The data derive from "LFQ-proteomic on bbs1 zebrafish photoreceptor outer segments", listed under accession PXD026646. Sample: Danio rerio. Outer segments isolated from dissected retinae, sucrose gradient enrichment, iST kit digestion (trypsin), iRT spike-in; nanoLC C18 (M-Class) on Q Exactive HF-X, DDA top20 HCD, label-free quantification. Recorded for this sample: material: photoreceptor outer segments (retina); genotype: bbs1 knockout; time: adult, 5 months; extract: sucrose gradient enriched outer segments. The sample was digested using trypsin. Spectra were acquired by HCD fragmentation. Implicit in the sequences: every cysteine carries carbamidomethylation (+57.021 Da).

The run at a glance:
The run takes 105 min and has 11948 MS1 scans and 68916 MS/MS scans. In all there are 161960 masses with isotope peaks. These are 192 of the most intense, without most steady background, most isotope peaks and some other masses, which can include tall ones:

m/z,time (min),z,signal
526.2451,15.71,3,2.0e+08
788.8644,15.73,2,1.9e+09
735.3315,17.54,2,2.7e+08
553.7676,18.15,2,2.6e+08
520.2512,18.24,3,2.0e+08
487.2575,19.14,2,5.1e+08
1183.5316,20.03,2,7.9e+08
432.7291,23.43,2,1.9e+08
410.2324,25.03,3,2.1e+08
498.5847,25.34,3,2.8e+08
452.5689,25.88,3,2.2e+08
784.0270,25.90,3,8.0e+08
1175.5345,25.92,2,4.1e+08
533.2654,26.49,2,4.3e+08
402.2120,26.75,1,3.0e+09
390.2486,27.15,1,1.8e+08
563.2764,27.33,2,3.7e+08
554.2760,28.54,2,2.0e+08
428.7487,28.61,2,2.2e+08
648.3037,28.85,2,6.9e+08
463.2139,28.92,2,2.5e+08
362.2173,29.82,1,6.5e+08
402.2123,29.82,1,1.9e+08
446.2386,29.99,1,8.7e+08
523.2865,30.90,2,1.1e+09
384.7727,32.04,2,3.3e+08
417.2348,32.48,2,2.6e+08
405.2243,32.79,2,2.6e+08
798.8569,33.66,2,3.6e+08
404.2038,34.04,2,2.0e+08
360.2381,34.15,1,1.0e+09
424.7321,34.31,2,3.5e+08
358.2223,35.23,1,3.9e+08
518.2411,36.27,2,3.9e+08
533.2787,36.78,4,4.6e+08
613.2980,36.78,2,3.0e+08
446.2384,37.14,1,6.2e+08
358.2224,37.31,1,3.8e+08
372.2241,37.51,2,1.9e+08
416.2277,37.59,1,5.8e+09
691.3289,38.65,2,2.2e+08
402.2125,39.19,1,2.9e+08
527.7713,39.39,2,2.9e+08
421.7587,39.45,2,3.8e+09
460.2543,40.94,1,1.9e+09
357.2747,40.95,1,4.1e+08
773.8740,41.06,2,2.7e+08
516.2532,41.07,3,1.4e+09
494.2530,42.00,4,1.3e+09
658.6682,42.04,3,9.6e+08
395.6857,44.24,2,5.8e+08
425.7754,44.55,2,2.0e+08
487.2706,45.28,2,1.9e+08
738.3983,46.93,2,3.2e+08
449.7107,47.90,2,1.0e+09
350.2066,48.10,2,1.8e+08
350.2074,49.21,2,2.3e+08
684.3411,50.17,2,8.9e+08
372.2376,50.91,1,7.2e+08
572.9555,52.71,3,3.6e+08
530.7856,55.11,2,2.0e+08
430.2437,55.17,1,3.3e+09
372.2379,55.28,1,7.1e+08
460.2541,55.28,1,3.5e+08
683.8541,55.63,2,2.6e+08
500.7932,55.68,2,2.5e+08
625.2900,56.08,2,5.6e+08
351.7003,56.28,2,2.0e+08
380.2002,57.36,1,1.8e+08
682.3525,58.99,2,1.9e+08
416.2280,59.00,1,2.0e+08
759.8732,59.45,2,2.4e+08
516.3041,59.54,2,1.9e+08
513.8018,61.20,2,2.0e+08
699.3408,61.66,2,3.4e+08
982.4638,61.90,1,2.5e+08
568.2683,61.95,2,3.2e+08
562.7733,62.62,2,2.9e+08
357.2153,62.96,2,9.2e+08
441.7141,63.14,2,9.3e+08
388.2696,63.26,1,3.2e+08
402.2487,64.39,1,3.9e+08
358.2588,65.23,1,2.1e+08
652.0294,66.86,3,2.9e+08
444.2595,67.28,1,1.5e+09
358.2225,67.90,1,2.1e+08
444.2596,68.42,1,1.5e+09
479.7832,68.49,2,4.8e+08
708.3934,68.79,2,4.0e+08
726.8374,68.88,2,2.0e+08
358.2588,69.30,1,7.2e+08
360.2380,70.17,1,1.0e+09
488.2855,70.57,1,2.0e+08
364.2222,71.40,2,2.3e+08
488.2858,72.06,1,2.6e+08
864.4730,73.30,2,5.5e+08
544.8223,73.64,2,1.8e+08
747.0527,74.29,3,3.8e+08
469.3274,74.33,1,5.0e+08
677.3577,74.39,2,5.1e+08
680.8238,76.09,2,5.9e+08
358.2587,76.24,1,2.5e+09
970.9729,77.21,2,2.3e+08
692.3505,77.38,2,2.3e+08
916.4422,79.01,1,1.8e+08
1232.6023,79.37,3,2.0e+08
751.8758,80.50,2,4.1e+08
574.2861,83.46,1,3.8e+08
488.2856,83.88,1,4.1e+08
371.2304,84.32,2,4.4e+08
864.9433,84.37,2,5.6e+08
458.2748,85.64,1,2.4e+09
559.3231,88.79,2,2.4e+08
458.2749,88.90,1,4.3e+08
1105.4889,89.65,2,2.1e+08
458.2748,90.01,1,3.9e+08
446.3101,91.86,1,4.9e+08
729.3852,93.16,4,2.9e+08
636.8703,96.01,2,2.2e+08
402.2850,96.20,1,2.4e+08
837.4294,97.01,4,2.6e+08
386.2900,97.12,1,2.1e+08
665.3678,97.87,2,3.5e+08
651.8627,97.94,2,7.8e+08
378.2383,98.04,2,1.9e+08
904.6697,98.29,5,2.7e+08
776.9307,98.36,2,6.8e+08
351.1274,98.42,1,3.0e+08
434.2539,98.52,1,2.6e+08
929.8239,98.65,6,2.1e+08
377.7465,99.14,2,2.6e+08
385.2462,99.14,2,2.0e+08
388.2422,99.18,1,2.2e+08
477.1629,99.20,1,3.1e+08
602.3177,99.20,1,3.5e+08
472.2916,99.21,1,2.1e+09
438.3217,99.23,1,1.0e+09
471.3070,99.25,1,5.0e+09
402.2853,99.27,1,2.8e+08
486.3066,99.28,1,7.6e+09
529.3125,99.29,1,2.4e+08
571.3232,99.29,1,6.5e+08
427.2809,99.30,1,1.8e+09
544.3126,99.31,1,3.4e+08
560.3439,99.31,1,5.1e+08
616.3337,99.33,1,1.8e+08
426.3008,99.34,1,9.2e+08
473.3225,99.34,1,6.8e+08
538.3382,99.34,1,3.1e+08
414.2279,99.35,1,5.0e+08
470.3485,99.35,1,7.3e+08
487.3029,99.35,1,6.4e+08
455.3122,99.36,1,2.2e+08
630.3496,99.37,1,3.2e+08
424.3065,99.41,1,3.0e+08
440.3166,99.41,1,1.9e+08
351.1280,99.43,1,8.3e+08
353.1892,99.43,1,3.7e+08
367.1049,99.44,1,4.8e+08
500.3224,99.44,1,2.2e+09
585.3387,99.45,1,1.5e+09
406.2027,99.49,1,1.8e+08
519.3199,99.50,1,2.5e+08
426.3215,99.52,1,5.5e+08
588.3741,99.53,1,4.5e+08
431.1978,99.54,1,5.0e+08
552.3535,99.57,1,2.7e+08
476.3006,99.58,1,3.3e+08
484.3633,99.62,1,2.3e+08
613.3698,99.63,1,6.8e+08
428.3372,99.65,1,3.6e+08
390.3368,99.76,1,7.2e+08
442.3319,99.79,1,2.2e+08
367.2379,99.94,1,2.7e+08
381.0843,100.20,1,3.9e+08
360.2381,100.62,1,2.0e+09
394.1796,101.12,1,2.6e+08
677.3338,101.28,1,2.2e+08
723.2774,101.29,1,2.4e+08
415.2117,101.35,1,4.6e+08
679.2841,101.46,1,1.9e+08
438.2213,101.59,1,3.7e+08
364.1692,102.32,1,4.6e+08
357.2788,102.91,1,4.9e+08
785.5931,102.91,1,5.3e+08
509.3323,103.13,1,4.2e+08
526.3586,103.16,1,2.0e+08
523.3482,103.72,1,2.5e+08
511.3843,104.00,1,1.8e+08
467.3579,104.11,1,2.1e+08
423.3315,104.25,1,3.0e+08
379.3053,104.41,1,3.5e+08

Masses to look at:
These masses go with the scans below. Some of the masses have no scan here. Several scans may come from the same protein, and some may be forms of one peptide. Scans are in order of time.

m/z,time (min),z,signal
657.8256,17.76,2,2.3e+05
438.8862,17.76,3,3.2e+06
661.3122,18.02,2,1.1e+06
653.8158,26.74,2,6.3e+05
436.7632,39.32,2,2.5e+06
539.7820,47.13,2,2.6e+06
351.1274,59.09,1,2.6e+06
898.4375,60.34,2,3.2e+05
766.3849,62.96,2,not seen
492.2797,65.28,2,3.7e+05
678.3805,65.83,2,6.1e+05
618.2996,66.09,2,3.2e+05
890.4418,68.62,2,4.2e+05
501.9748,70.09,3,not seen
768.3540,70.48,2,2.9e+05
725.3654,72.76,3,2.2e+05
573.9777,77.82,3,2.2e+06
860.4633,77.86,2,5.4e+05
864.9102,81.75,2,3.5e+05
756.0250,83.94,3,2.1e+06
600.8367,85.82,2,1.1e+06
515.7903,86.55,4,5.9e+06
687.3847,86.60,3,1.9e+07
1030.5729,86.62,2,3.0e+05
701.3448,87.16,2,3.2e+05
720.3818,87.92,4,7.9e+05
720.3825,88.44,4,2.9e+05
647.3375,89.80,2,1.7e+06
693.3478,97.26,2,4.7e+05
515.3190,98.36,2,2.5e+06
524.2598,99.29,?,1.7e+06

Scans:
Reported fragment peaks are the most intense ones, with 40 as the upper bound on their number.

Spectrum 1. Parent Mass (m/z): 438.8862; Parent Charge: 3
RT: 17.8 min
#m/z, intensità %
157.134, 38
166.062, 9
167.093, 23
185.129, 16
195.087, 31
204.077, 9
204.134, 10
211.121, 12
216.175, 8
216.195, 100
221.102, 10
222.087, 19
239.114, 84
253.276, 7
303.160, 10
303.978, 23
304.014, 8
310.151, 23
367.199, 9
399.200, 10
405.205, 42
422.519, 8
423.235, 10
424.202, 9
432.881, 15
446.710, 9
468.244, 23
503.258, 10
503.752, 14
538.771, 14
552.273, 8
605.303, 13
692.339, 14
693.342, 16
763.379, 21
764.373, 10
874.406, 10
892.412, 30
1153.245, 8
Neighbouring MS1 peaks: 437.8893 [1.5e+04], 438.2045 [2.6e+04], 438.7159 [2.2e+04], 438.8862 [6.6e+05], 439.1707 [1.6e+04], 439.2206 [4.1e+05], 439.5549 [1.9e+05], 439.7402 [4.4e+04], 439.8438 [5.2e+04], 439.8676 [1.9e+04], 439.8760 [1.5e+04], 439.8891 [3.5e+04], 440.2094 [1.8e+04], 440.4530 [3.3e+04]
Candidates, best first:
1. THALEASHTYGK (prob. 0.99)
Protein: Retinal guanylyl cyclase 1 isoform X1 (gucy2d, A0AC58JH69)
Annotation:
mz,ion
204.134,y2+ +GK
367.199,y3+ +Y
468.244,y4+ +T
605.303,y5+ +H
303.160,y5++
692.339,y6+ +S
763.379,y7+ +A
892.412,y8+ +E
446.710,y8++
503.258,y9++ +L
538.771,y10++ +A
405.205,y11+++ +H
239.114,b2+ +TH
310.151,b3+ +A
423.235,b4+ +L
552.273,b5+ +E
424.202,b8++ +ASH
874.406,y8-H2O+
221.102,b2-H2O+
211.121,a2+
432.881,p-H2O+++
157.134,AL-CO internal
185.129,AL internal

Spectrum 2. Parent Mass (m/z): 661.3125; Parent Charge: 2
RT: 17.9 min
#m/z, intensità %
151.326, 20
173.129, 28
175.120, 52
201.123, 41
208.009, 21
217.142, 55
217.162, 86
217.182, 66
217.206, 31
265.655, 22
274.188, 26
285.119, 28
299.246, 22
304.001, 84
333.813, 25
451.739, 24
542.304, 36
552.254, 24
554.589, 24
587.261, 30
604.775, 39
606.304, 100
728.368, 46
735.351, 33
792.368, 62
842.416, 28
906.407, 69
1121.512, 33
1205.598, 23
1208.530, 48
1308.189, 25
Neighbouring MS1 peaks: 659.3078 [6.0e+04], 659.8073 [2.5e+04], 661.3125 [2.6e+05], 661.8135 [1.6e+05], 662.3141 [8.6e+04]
Candidates, best first:
1. ISGGTNGEGM(ox)QVR (prob. 0.99)
Protein: Retinal guanylyl cyclase 1 isoform X1 (gucy2d, A0AC58JH69)
Annotation:
mz,ion
175.120,y1+ +R
274.188,y2+ +V
606.304,y5+ +GM(ox)Q
735.351,y6+ +E
792.368,y7+ +G
906.407,y8+ +N
1121.512,y11+ +GGT
1208.530,y12+ +S
604.775,y12++
201.123,b2+ +IS
542.304,y5-CH4SO+
728.368,y7-CH4SO+
842.416,y8-CH4SO+
552.254,y11-H2O++
173.129,a2+

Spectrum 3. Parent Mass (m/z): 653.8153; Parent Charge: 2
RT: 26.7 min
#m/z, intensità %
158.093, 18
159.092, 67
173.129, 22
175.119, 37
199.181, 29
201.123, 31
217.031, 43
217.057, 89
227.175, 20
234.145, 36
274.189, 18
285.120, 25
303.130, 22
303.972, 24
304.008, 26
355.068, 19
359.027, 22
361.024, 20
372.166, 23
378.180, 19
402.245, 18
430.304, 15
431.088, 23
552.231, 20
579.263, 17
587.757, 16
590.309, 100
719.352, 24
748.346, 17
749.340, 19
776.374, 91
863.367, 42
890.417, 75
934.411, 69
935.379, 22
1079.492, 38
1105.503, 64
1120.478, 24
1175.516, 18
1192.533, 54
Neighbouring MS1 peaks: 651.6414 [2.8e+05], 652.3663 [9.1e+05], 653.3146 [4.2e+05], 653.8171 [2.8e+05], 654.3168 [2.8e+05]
Candidates, best first:
1. ISGGTNGEGMQVR isolated at M+1 (prob. 0.99)
Protein: Retinal guanylyl cyclase 1 isoform X1 (gucy2d, A0AC58JH69)
Annotation:
mz,ion
175.119,y1+ +R
274.189,y2+ +V
402.245,y3+ +Q
590.309,y5+ +GM
719.352,y6+ +E
776.374,y7+ +G
890.417,y8+ +N
1105.503,y11+ +GGT
1192.533,y12+ +S
201.123,b2+ +IS
158.093,y1-NH3+
1175.516,y12-NH3+
173.129,a2+
303.130,SGGT internal

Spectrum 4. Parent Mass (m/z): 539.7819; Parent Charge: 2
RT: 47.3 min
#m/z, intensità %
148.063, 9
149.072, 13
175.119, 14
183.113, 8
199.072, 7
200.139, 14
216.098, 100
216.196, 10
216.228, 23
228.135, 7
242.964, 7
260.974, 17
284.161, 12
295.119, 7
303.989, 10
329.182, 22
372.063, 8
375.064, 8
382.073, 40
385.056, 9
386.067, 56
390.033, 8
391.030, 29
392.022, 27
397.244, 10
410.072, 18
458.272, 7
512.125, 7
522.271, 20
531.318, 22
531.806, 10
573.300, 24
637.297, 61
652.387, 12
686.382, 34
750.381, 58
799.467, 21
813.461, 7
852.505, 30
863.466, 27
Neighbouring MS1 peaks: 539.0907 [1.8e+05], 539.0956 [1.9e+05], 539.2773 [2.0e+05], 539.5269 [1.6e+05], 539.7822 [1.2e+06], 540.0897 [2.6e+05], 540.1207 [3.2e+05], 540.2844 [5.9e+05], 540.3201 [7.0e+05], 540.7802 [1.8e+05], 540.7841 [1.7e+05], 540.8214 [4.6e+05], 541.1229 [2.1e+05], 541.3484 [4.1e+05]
Candidates, best first:
1. TNIIDSM(ox)LR (prob. 0.99)
Protein: Retinal guanylyl cyclase 1 isoform X1 (gucy2d, A0AC58JH69)
Annotation:
mz,ion
175.119,y1+ +R
522.271,y4+ +SM(ox)L
637.297,y5+ +D
750.381,y6+ +I
863.466,y7+ +I
216.098,b2+ +TN
329.182,b3+ +I
458.272,y4-CH4SO+
573.300,y5-CH4SO+
686.382,y6-CH4SO+
799.467,y7-CH4SO+
199.072,b2-NH3+

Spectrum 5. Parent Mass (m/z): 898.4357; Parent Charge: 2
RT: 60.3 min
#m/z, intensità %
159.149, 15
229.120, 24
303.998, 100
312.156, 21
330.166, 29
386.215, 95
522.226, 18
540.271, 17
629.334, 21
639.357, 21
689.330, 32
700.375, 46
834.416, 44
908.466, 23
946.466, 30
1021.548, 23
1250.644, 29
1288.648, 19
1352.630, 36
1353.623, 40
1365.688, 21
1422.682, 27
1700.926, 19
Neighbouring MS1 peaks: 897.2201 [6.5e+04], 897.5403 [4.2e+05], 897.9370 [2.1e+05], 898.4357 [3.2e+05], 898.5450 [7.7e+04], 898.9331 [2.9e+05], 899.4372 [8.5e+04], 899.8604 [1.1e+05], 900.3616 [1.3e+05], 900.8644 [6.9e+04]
Candidates, best first:
1. VETIGDAYM(ox)VASGVPNR isolated at M+1 (prob. 0.90)
Protein: Retinal guanylyl cyclase 1 isoform X1 (gucy2d, A0AC58JH69)
Annotation:
mz,ion
386.215,y3+ +PNR
629.334,y6+ +SGV
700.375,y7+ +A
946.466,y9+ +M(ox)V
1352.630,y13+
229.120,b2+ +VE
330.166,b3+ +T
312.156,b3-H2O+
1353.623,y13+ isotope

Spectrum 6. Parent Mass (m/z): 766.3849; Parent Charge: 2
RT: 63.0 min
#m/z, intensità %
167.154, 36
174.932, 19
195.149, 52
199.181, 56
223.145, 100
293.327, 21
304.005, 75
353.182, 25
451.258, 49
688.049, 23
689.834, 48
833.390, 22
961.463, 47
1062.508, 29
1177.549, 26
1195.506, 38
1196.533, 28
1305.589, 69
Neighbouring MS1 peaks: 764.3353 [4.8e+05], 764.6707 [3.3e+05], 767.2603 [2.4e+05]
Candidates, best first:
1. ILGADTGAELEETGR (prob. 0.90)
Protein: ATP synthase subunit alpha (atp5fa1, Q08BA1)
Annotation:
mz,ion
833.390,y7+
961.463,y9+ +GA
1062.508,y10+ +T
1177.549,y11+ +D
1305.589,y13+ +GA
199.181,a2+

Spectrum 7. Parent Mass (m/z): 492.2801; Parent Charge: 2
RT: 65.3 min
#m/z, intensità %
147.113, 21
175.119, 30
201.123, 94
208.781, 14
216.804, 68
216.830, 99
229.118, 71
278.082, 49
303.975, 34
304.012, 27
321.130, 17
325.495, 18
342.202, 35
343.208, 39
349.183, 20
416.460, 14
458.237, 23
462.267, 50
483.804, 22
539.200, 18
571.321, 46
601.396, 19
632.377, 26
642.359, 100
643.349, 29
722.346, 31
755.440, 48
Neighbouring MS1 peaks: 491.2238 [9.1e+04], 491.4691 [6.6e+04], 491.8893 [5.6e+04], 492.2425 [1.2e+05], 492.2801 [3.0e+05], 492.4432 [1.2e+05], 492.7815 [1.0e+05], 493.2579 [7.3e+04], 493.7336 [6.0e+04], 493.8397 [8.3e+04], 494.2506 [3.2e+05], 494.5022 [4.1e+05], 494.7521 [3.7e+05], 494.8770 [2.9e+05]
Candidates, best first:
1. DLLAIDAPR (prob. 0.99)
Protein: Insulin-degrading enzyme (ide, A0A8M2BGX2)
Annotation:
mz,ion
175.119,y1+ +R
343.208,y3+ +AP
458.237,y4+ +D
571.321,y5+ +I
642.359,y6+ +A
755.440,y7+ +L
229.118,b2+ +DL
342.202,b3+ +L
201.123,a2+

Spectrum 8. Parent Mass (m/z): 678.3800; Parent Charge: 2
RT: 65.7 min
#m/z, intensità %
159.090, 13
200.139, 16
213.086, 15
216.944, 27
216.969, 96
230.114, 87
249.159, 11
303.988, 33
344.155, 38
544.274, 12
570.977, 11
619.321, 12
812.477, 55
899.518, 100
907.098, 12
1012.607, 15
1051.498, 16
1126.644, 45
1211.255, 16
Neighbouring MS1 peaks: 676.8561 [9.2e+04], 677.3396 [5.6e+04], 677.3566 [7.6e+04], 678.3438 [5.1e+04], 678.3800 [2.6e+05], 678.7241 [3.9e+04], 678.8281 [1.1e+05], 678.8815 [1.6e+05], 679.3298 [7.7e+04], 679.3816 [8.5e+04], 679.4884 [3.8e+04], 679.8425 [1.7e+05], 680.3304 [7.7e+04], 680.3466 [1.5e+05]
Candidates, best first:
1. TQNISPLELNVK (prob. 0.90)
Protein: Acid ceramidase (asah1b, Q6PH71)
Annotation:
mz,ion
812.477,y7+
899.518,y8+ +S
1012.607,y9+ +I
1126.644,y10+ +N
230.114,b2+ +TQ
344.155,b3+ +N
544.274,b5+ +IS
213.086,b2-NH3+

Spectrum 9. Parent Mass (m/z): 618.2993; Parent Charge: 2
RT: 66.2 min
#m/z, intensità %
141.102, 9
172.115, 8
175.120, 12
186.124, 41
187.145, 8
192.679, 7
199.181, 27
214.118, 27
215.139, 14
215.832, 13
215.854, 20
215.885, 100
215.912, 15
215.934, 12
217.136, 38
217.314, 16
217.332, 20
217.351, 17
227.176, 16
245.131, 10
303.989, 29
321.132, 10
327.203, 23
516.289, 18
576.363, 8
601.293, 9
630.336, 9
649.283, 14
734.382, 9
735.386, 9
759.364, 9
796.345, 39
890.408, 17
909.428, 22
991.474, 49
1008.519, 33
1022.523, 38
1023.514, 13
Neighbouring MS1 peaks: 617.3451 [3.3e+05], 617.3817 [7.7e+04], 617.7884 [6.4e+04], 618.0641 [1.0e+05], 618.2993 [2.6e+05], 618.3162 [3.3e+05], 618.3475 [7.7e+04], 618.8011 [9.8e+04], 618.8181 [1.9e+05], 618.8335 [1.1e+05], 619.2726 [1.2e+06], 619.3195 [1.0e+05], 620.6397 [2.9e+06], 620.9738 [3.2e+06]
Candidates, best first:
1. MITMENPPFR (prob. 0.99)
Protein: Retinol dehydrogenase (zgc:109982, Q504A4)
Annotation:
mz,ion
175.120,y1+ +R
516.289,y4+ +PPF
630.336,y5+ +N
759.364,y6+ +E
890.408,y7+ +M
991.474,y8+ +T
245.131,b2+ +MI
217.136,a2+

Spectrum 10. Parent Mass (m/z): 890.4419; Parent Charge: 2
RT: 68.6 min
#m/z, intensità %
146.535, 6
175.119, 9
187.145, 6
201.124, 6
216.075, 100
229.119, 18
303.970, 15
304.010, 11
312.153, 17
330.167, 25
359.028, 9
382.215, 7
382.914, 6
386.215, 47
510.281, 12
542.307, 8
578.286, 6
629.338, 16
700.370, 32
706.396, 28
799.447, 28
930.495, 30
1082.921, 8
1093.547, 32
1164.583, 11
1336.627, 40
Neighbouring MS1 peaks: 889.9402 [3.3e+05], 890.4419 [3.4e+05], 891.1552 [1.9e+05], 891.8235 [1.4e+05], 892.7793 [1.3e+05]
Candidates, best first:
1. VETIGDAYMVASGVPNR isolated at M+1 (prob. 0.99)
Protein: Retinal guanylyl cyclase 1 isoform X1 (gucy2d, A0AC58JH69)
Annotation:
mz,ion
175.119,y1+ +R
386.215,y3+ +PN
542.307,y5+ +GV
629.338,y6+ +S
700.370,y7+ +A
799.447,y8+ +V
930.495,y9+ +M
1093.547,y10+ +Y
1164.583,y11+ +A
1336.627,y13+ +GD
229.119,b2+ +VE
330.167,b3+ +T
312.153,b3-H2O+
201.124,a2+

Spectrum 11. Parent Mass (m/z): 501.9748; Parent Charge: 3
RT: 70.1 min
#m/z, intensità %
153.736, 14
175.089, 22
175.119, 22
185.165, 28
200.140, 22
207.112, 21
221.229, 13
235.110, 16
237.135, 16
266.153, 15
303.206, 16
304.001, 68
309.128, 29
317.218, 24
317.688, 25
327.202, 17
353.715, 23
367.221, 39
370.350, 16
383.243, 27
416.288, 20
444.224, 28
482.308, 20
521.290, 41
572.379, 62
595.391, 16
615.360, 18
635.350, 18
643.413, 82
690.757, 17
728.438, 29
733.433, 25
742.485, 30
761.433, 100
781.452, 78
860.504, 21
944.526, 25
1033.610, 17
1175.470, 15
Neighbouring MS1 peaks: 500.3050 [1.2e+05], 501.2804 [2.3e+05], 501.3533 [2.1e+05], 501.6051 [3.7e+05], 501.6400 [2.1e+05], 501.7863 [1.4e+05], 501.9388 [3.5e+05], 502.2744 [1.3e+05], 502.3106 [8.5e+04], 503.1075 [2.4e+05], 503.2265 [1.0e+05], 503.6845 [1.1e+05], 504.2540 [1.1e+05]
Candidates, best first:
1. IGLHSGPVVAGVVGLK isolated at M+1 (prob. 0.90)
Protein: Retinal guanylyl cyclase 1 isoform X1 (gucy2d, A0AC58JH69)
Annotation:
mz,ion
317.218,y3+ +GLK
416.288,y4+ +V
572.379,y6+ +GV
643.413,y7+ +A
742.485,y8+ +V
761.433,b8+
860.504,b9+ +V
733.433,a8+
327.202,VVAG internal

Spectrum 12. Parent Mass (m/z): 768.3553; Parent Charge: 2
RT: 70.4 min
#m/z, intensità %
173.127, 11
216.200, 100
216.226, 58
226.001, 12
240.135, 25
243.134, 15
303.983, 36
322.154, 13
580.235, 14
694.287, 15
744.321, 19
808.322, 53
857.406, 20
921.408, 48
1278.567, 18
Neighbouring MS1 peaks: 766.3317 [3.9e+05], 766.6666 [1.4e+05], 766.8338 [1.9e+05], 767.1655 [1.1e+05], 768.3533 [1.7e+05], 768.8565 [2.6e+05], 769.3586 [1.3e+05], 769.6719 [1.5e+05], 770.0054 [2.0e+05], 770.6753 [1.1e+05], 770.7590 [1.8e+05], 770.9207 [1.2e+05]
Candidates, best first:
1. GSLEDLLNNEEM(ox)R (prob. 0.99)
Protein: Retinal guanylyl cyclase 1 isoform X1 (gucy2d, A0AC58JH69)
Annotation:
mz,ion
322.154,y2+ +M(ox)R
580.235,y4+ +EE
694.287,y5+ +N
808.322,y6+ +N
921.408,y7+ +L
1278.567,y10+ +EDL
744.321,y6-CH4SO+
857.406,y7-CH4SO+
240.135,b3-H2O+
243.134,LE internal

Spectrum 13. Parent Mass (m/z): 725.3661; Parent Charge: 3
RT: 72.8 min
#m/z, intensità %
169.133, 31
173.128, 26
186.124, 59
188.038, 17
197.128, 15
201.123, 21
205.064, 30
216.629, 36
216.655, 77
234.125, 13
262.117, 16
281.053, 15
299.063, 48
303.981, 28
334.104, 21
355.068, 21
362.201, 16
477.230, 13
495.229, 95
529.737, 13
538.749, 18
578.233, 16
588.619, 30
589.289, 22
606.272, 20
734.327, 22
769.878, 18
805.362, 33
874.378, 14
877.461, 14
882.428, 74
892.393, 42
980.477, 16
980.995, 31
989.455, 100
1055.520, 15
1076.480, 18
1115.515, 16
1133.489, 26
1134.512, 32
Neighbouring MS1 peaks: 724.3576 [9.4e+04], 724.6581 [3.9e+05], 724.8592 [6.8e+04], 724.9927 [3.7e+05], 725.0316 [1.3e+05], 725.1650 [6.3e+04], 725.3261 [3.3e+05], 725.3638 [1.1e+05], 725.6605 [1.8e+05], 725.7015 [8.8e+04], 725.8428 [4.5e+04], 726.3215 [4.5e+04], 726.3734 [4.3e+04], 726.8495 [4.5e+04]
Candidates, best first:
1. NVPVPEFPTHPFQEEHLR isolated at M+1 (prob. 0.55)
Protein: Insulin-degrading enzyme (ide, A0A8M2BGX2), if the peptide is right
Annotation:
mz,ion
1055.520,y8+
882.428,y14++
980.477,y16++ +PV
186.124,a2+

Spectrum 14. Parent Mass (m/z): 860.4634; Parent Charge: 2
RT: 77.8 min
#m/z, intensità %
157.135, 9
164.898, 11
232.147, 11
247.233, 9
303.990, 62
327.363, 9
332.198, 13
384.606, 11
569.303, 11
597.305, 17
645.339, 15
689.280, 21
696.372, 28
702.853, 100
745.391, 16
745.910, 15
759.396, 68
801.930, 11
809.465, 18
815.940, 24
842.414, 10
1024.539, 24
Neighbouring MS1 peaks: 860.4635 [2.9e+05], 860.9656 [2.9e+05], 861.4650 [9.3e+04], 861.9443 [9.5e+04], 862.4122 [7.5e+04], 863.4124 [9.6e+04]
Candidates, best first:
1. AFLQHVISQHQDLLA (prob. 0.99)
Protein: ATP synthase subunit alpha (atp5fa1, Q08BA1)
Annotation:
mz,ion
332.198,b3+ +AFL
597.305,b5+ +QH
696.372,b6+ +V
809.465,b7+ +I
1024.539,b9+ +SQ
645.339,b11++ +HQ
702.853,b12++ +D
759.396,b13++ +L
815.940,b14++ +L

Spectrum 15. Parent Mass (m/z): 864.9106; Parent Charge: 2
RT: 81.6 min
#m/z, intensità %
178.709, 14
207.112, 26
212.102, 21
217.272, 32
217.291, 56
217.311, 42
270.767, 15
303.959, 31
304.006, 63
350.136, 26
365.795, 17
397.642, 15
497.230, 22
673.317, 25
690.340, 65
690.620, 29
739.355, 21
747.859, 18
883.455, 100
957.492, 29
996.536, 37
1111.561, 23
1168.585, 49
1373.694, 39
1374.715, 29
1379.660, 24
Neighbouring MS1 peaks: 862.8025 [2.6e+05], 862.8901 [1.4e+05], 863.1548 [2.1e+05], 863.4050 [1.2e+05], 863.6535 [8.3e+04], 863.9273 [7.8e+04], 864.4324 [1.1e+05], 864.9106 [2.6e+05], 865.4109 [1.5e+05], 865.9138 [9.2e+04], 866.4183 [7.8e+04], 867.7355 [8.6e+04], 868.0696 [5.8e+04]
Candidates, best first:
1. YADPNGDLPIESFYK (prob. 0.99)
Protein: Retinol dehydrogenase (zgc:109982, Q504A4)
Annotation:
mz,ion
673.317,y5+
883.455,y7+ +PI
996.536,y8+ +L
1111.561,y9+ +D
1168.585,y10+ +G
1379.660,y12+ +PN
690.340,y12++
747.859,y13++ +D
350.136,b3+ +YAD
739.355,y13-NH3++
207.112,a2+
212.102,PN internal
497.230,PNGDL internal

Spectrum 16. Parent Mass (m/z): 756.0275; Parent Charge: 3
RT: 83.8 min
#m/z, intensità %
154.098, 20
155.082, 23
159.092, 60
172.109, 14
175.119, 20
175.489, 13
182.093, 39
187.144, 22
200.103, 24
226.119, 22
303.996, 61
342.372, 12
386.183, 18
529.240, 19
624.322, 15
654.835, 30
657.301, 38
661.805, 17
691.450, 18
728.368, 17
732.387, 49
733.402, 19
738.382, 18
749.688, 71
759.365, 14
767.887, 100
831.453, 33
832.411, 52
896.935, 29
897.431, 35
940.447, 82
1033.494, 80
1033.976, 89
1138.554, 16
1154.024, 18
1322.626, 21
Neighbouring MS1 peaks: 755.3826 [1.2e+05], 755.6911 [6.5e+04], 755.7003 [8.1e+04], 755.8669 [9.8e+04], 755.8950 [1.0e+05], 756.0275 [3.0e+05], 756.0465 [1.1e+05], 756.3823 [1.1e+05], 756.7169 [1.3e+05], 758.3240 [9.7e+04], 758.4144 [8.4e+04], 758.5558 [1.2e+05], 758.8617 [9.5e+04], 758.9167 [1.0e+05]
Candidates, best first:
1. QAWSEEPEQRPTFEDIFR isolated at M+1 (prob. 0.90)
Protein: Retinal guanylyl cyclase 1 isoform X1 (gucy2d, A0AC58JH69)
Annotation:
mz,ion
175.119,y1+ +R
654.835,y10++
767.887,y12++ +PE
832.411,y13++ +E
896.935,y14++ +E
940.447,y15++ +S
1033.494,y16++ +W
200.103,b2+ +QA
386.183,b3+ +W
182.093,b2-H2O+
172.109,a2+
749.688,p-H2O+++
159.092,W immonium
897.431,y14++ isotope

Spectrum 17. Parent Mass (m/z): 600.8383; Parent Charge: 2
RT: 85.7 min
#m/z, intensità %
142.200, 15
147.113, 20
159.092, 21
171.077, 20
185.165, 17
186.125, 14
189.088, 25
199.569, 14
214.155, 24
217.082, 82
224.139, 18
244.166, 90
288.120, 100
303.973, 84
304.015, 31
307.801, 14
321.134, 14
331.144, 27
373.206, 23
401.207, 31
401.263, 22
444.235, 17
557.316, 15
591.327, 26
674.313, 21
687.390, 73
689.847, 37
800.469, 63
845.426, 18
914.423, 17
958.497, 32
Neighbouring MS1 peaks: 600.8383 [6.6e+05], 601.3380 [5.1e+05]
Candidates, best first:
1. TDALLAQMLPK (prob. 0.99)
Protein: Retinal guanylyl cyclase 1 isoform X1 (gucy2d, A0AC58JH69)
Annotation:
mz,ion
147.113,y1+ +K
244.166,y2+ +P
687.390,y6+
800.469,y7+ +L
217.082,b2+ +TD
288.120,b3+ +A
401.207,b4+ +L
189.088,a2+
373.206,a4+
331.144,AQM internal

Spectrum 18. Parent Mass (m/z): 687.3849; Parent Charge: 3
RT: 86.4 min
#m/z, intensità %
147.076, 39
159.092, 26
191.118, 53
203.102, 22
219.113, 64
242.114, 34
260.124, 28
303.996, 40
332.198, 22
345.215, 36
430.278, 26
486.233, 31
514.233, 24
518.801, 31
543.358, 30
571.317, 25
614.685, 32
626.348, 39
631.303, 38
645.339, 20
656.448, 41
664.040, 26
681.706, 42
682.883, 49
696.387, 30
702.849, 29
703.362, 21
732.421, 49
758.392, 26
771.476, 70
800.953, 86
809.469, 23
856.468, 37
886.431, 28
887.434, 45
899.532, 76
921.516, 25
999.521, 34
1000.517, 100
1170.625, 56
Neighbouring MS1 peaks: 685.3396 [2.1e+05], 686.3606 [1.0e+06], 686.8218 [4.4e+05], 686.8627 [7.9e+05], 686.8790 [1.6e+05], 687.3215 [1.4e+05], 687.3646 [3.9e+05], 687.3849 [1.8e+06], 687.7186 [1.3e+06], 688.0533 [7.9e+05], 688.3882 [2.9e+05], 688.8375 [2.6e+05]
Against scan 14, the neutral mass is about 340.22 Da heavier. The peaks in common include scan 14's b3+, b6+, b7+, b11++ and b12++.
Candidates, best first:
1. AFLQHVISQHQDLLAAIR (prob. 0.99)
Protein: ATP synthase subunit alpha (atp5fa1, Q08BA1)
Annotation:
mz,ion
430.278,y4+
543.358,y5+ +L
656.448,y6+ +L
771.476,y7+ +D
899.532,y8+ +Q
518.801,y9++ +H
626.348,y11++ +SQ
682.883,y12++ +I
732.421,y13++ +V
800.953,y14++ +H
921.516,y16++ +LQ
614.685,y16+++
219.113,b2+ +AF
332.198,b3+ +L
696.387,b6+ +QHV
809.469,b7+ +I
645.339,b11++
702.849,b12++ +D
856.468,y15-NH3++
191.118,a2+
681.706,p-NH3+++

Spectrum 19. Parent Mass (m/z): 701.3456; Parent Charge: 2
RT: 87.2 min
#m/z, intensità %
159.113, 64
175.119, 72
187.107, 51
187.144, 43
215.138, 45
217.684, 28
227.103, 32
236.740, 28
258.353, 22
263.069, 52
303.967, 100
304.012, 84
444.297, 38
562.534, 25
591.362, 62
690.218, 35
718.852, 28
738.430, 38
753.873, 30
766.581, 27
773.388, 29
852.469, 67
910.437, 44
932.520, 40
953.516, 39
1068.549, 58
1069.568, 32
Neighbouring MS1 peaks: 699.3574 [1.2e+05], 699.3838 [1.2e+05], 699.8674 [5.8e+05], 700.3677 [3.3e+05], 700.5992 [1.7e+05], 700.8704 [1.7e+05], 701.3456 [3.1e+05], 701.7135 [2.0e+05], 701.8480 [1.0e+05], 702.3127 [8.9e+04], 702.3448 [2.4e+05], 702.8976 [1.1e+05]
Candidates, best first:
1. SVM(ox)DTNFFGLVR (prob. 0.99)
Protein: Retinol dehydrogenase (zgc:109982, Q504A4)
Annotation:
mz,ion
175.119,y1+ +R
444.297,y4+ +GLV
591.362,y5+ +F
738.430,y6+ +F
852.469,y7+ +N
953.516,y8+ +T
1068.549,y9+ +D
187.107,b2+ +SV
159.113,a2+
263.069,M(ox)D internal

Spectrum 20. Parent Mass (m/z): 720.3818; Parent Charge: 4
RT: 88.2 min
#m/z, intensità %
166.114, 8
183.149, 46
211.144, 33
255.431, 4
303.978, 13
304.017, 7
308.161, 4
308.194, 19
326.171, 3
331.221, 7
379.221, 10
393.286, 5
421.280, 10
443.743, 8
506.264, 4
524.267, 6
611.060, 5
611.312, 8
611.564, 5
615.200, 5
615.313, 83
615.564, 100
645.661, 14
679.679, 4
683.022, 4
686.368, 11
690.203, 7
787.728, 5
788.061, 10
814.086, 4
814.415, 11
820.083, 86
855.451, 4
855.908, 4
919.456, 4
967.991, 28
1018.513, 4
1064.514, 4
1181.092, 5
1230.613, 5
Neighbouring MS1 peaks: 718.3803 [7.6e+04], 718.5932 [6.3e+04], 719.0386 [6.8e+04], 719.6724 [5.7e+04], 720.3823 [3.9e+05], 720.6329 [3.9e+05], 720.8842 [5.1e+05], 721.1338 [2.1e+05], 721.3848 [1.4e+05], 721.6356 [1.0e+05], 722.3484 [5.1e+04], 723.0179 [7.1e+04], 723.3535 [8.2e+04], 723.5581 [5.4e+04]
Candidates, best first:
1. PLPIPPDLTPGASNHGISLDEIPTDRR (prob. 0.90)
Protein: Retinal guanylyl cyclase 1 isoform X1 (gucy2d, A0AC58JH69)
Annotation:
mz,ion
331.221,y2+ +RR
166.114,y2++
379.221,y6++
443.743,y7++ +E
686.368,y12++
919.456,y17++
967.991,y18++ +P
645.661,y18+++
1018.513,y19++ +T
1181.092,y22++ +PDL
787.728,y22+++
820.083,y23+++ +P
211.144,b2+ +PL
308.194,b3+ +P
421.280,b4+ +I
183.149,a2+
393.286,a4+
326.171,PDL internal
788.061,y22+++ isotope

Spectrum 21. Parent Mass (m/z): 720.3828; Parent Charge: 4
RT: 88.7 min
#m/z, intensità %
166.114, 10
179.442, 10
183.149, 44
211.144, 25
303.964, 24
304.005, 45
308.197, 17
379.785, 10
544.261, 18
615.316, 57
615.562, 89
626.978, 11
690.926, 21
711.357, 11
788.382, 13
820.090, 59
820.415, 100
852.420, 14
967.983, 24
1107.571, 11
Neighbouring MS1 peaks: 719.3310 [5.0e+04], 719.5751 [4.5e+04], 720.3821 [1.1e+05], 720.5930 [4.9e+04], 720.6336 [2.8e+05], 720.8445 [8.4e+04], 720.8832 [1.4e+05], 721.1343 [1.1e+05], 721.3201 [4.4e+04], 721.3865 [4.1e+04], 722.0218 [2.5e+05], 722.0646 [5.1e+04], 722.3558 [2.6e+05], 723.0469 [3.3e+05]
Same precursor as scan 20. Recurring here: scan 20's b2+, b3+, y2++, y18++ and y23+++.
Candidates, best first:
1. PLPIPPDLTPGASNHGISLDEIPTDRR (prob. 0.60)
Protein: Retinal guanylyl cyclase 1 isoform X1 (gucy2d, A0AC58JH69), if the peptide is right
Annotation:
mz,ion
166.114,y2++ +RR
967.983,y18++
820.090,y23+++
211.144,b2+ +PL
308.197,b3+ +P
183.149,a2+

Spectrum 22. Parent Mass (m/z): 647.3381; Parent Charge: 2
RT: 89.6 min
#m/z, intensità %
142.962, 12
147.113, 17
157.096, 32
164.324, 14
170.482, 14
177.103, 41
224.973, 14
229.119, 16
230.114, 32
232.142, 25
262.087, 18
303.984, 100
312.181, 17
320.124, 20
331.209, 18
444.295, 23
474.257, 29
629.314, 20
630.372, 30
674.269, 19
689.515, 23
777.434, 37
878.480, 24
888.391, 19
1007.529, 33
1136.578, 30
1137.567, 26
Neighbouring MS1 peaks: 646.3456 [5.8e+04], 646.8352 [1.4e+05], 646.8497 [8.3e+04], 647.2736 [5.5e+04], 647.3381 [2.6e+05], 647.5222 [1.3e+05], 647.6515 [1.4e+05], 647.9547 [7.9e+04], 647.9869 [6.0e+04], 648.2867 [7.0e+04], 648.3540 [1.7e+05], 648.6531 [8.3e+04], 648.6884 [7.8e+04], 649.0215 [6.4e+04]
Candidates, best first:
1. GVEETFWLVGR isolated at M+1 (prob. 0.99)
Protein: Retinal guanylyl cyclase 1 isoform X1 (gucy2d, A0AC58JH69)
Annotation:
mz,ion
232.142,y2+ +GR
331.209,y3+ +V
444.295,y4+ +L
630.372,y5+ +W
777.434,y6+ +F
878.480,y7+ +T
1007.529,y8+ +E
1136.578,y9+ +E
157.096,b2+ +GV

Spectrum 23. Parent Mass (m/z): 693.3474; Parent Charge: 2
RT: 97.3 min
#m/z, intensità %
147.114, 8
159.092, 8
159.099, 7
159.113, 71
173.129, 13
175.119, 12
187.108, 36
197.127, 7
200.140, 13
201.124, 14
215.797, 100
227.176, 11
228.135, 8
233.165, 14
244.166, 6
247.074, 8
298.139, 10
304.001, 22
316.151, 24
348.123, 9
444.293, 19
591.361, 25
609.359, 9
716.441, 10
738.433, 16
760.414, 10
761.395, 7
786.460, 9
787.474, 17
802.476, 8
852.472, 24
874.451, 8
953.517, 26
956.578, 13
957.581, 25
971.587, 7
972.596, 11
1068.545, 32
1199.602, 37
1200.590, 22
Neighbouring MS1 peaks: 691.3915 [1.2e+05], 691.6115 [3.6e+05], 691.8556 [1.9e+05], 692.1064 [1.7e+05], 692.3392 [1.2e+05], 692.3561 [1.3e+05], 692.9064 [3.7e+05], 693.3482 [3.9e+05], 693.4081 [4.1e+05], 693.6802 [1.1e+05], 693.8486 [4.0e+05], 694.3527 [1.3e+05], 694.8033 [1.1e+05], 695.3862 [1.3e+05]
Relative to scan 19, this peptide measures about 16.00 Da lighter. The peaks in common include scan 19's b2+, y1+, y4+, y5+, y6+, y7+, y8+ and y9+.
Candidates, best first:
1. SVMDTNFFGLVR (prob. 0.99)
Protein: Retinol dehydrogenase (zgc:109982, Q504A4)
Annotation:
mz,ion
175.119,y1+ +R
444.293,y4+ +GLV
591.361,y5+ +F
738.433,y6+ +F
852.472,y7+ +N
953.517,y8+ +T
1068.545,y9+ +D
1199.602,y10+ +M
187.108,b2+ +SV
159.113,a2+
247.074,MD internal
348.123,MDT internal

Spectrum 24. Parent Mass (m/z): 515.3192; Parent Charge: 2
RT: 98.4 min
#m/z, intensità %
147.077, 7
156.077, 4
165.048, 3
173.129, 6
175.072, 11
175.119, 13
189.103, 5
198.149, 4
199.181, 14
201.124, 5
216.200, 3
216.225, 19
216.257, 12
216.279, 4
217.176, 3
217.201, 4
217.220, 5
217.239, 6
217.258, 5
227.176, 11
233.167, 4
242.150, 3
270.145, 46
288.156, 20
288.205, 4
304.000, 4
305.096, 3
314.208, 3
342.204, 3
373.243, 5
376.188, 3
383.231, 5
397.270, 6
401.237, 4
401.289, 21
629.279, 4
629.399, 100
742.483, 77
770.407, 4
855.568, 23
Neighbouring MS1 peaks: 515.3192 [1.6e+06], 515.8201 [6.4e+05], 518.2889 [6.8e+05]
Candidates, best first:
1. SSLLLDLIR (prob. 0.99)
Protein: Retinal guanylyl cyclase 1 isoform X1 (gucy2d, A0AC58JH69)
Annotation:
mz,ion
175.119,y1+ +R
288.205,y2+ +I
401.289,y3+ +L
629.399,y5+ +LD
742.483,y6+ +L
855.568,y7+ +L
175.072,b2+ +SS
288.156,b3+ +L
401.237,b4+ +L
270.145,b3-H2O+
383.231,b4-H2O+
147.077,a2+
373.243,a4+
173.129,SL-CO internal
199.181,LL-CO internal
201.124,SL internal
227.176,LL internal
314.208,SLL internal
342.204,LLD internal

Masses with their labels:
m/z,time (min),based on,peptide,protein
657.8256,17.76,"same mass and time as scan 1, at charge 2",THALEASHTYGK,gucy2d
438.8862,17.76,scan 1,THALEASHTYGK,gucy2d
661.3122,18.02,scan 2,ISGGTNGEGM(ox)QVR,gucy2d
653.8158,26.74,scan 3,ISGGTNGEGMQVR isolated at M+1,gucy2d
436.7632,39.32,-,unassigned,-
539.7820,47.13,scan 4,TNIIDSM(ox)LR,gucy2d
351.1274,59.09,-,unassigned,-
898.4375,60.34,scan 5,VETIGDAYM(ox)VASGVPNR isolated at M+1,gucy2d
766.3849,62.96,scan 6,ILGADTGAELEETGR,atp5fa1
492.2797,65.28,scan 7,DLLAIDAPR,ide
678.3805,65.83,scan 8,TQNISPLELNVK,asah1b
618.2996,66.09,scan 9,MITMENPPFR,Retinol dehydrogenase (Q504A4)
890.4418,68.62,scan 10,VETIGDAYMVASGVPNR isolated at M+1,gucy2d
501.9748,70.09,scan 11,IGLHSGPVVAGVVGLK isolated at M+1,gucy2d
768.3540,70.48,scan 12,GSLEDLLNNEEM(ox)R,gucy2d
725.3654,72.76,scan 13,NVPVPEFPTHPFQEEHLR isolated at M+1 (uncertain),"ide, if the peptide is right"
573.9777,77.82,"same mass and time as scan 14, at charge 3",AFLQHVISQHQDLLA,atp5fa1
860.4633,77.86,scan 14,AFLQHVISQHQDLLA,atp5fa1
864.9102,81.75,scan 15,YADPNGDLPIESFYK,Retinol dehydrogenase (Q504A4)
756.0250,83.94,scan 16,QAWSEEPEQRPTFEDIFR isolated at M+1,gucy2d
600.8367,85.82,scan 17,TDALLAQMLPK,gucy2d
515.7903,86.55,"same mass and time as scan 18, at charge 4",AFLQHVISQHQDLLAAIR,atp5fa1
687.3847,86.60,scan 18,AFLQHVISQHQDLLAAIR,atp5fa1
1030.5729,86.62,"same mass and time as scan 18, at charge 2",AFLQHVISQHQDLLAAIR,atp5fa1
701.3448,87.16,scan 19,SVM(ox)DTNFFGLVR,Retinol dehydrogenase (Q504A4)
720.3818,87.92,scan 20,PLPIPPDLTPGASNHGISLDEIPTDRR,gucy2d
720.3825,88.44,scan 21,PLPIPPDLTPGASNHGISLDEIPTDRR (uncertain),"gucy2d, if the peptide is right"
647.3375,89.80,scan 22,GVEETFWLVGR isolated at M+1,gucy2d
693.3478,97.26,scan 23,SVMDTNFFGLVR,Retinol dehydrogenase (Q504A4)
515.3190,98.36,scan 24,SSLLLDLIR,gucy2d
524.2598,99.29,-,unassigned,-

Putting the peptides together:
- Scans 1, 2, 3, 4, 5, 10, 11, 12, 16, 17, 20, 22 and 24: 11 peptides of Retinal guanylyl cyclase 1 isoform X1 (gucy2d, A0AC58JH69). These scans cover residues 423-435, 451-462, 663-675, 682-690, 824-841, 852-860, 887-897, 962-978, 1015-1030, 1087-1097 and 1103-1129 of its 1141 residues. Scan 21 may belong here too.
- Scans 6, 14 and 18: 3 peptides of ATP synthase subunit alpha (atp5fa1, Q08BA1). These scans cover residues 58-72 and 509-526 of its 551 residues.
- Scans 9, 15, 19 and 23: 3 peptides of Retinol dehydrogenase (zgc:109982, Q504A4). These scans cover residues 108-119, 244-253 and 268-282 of its 318 residues.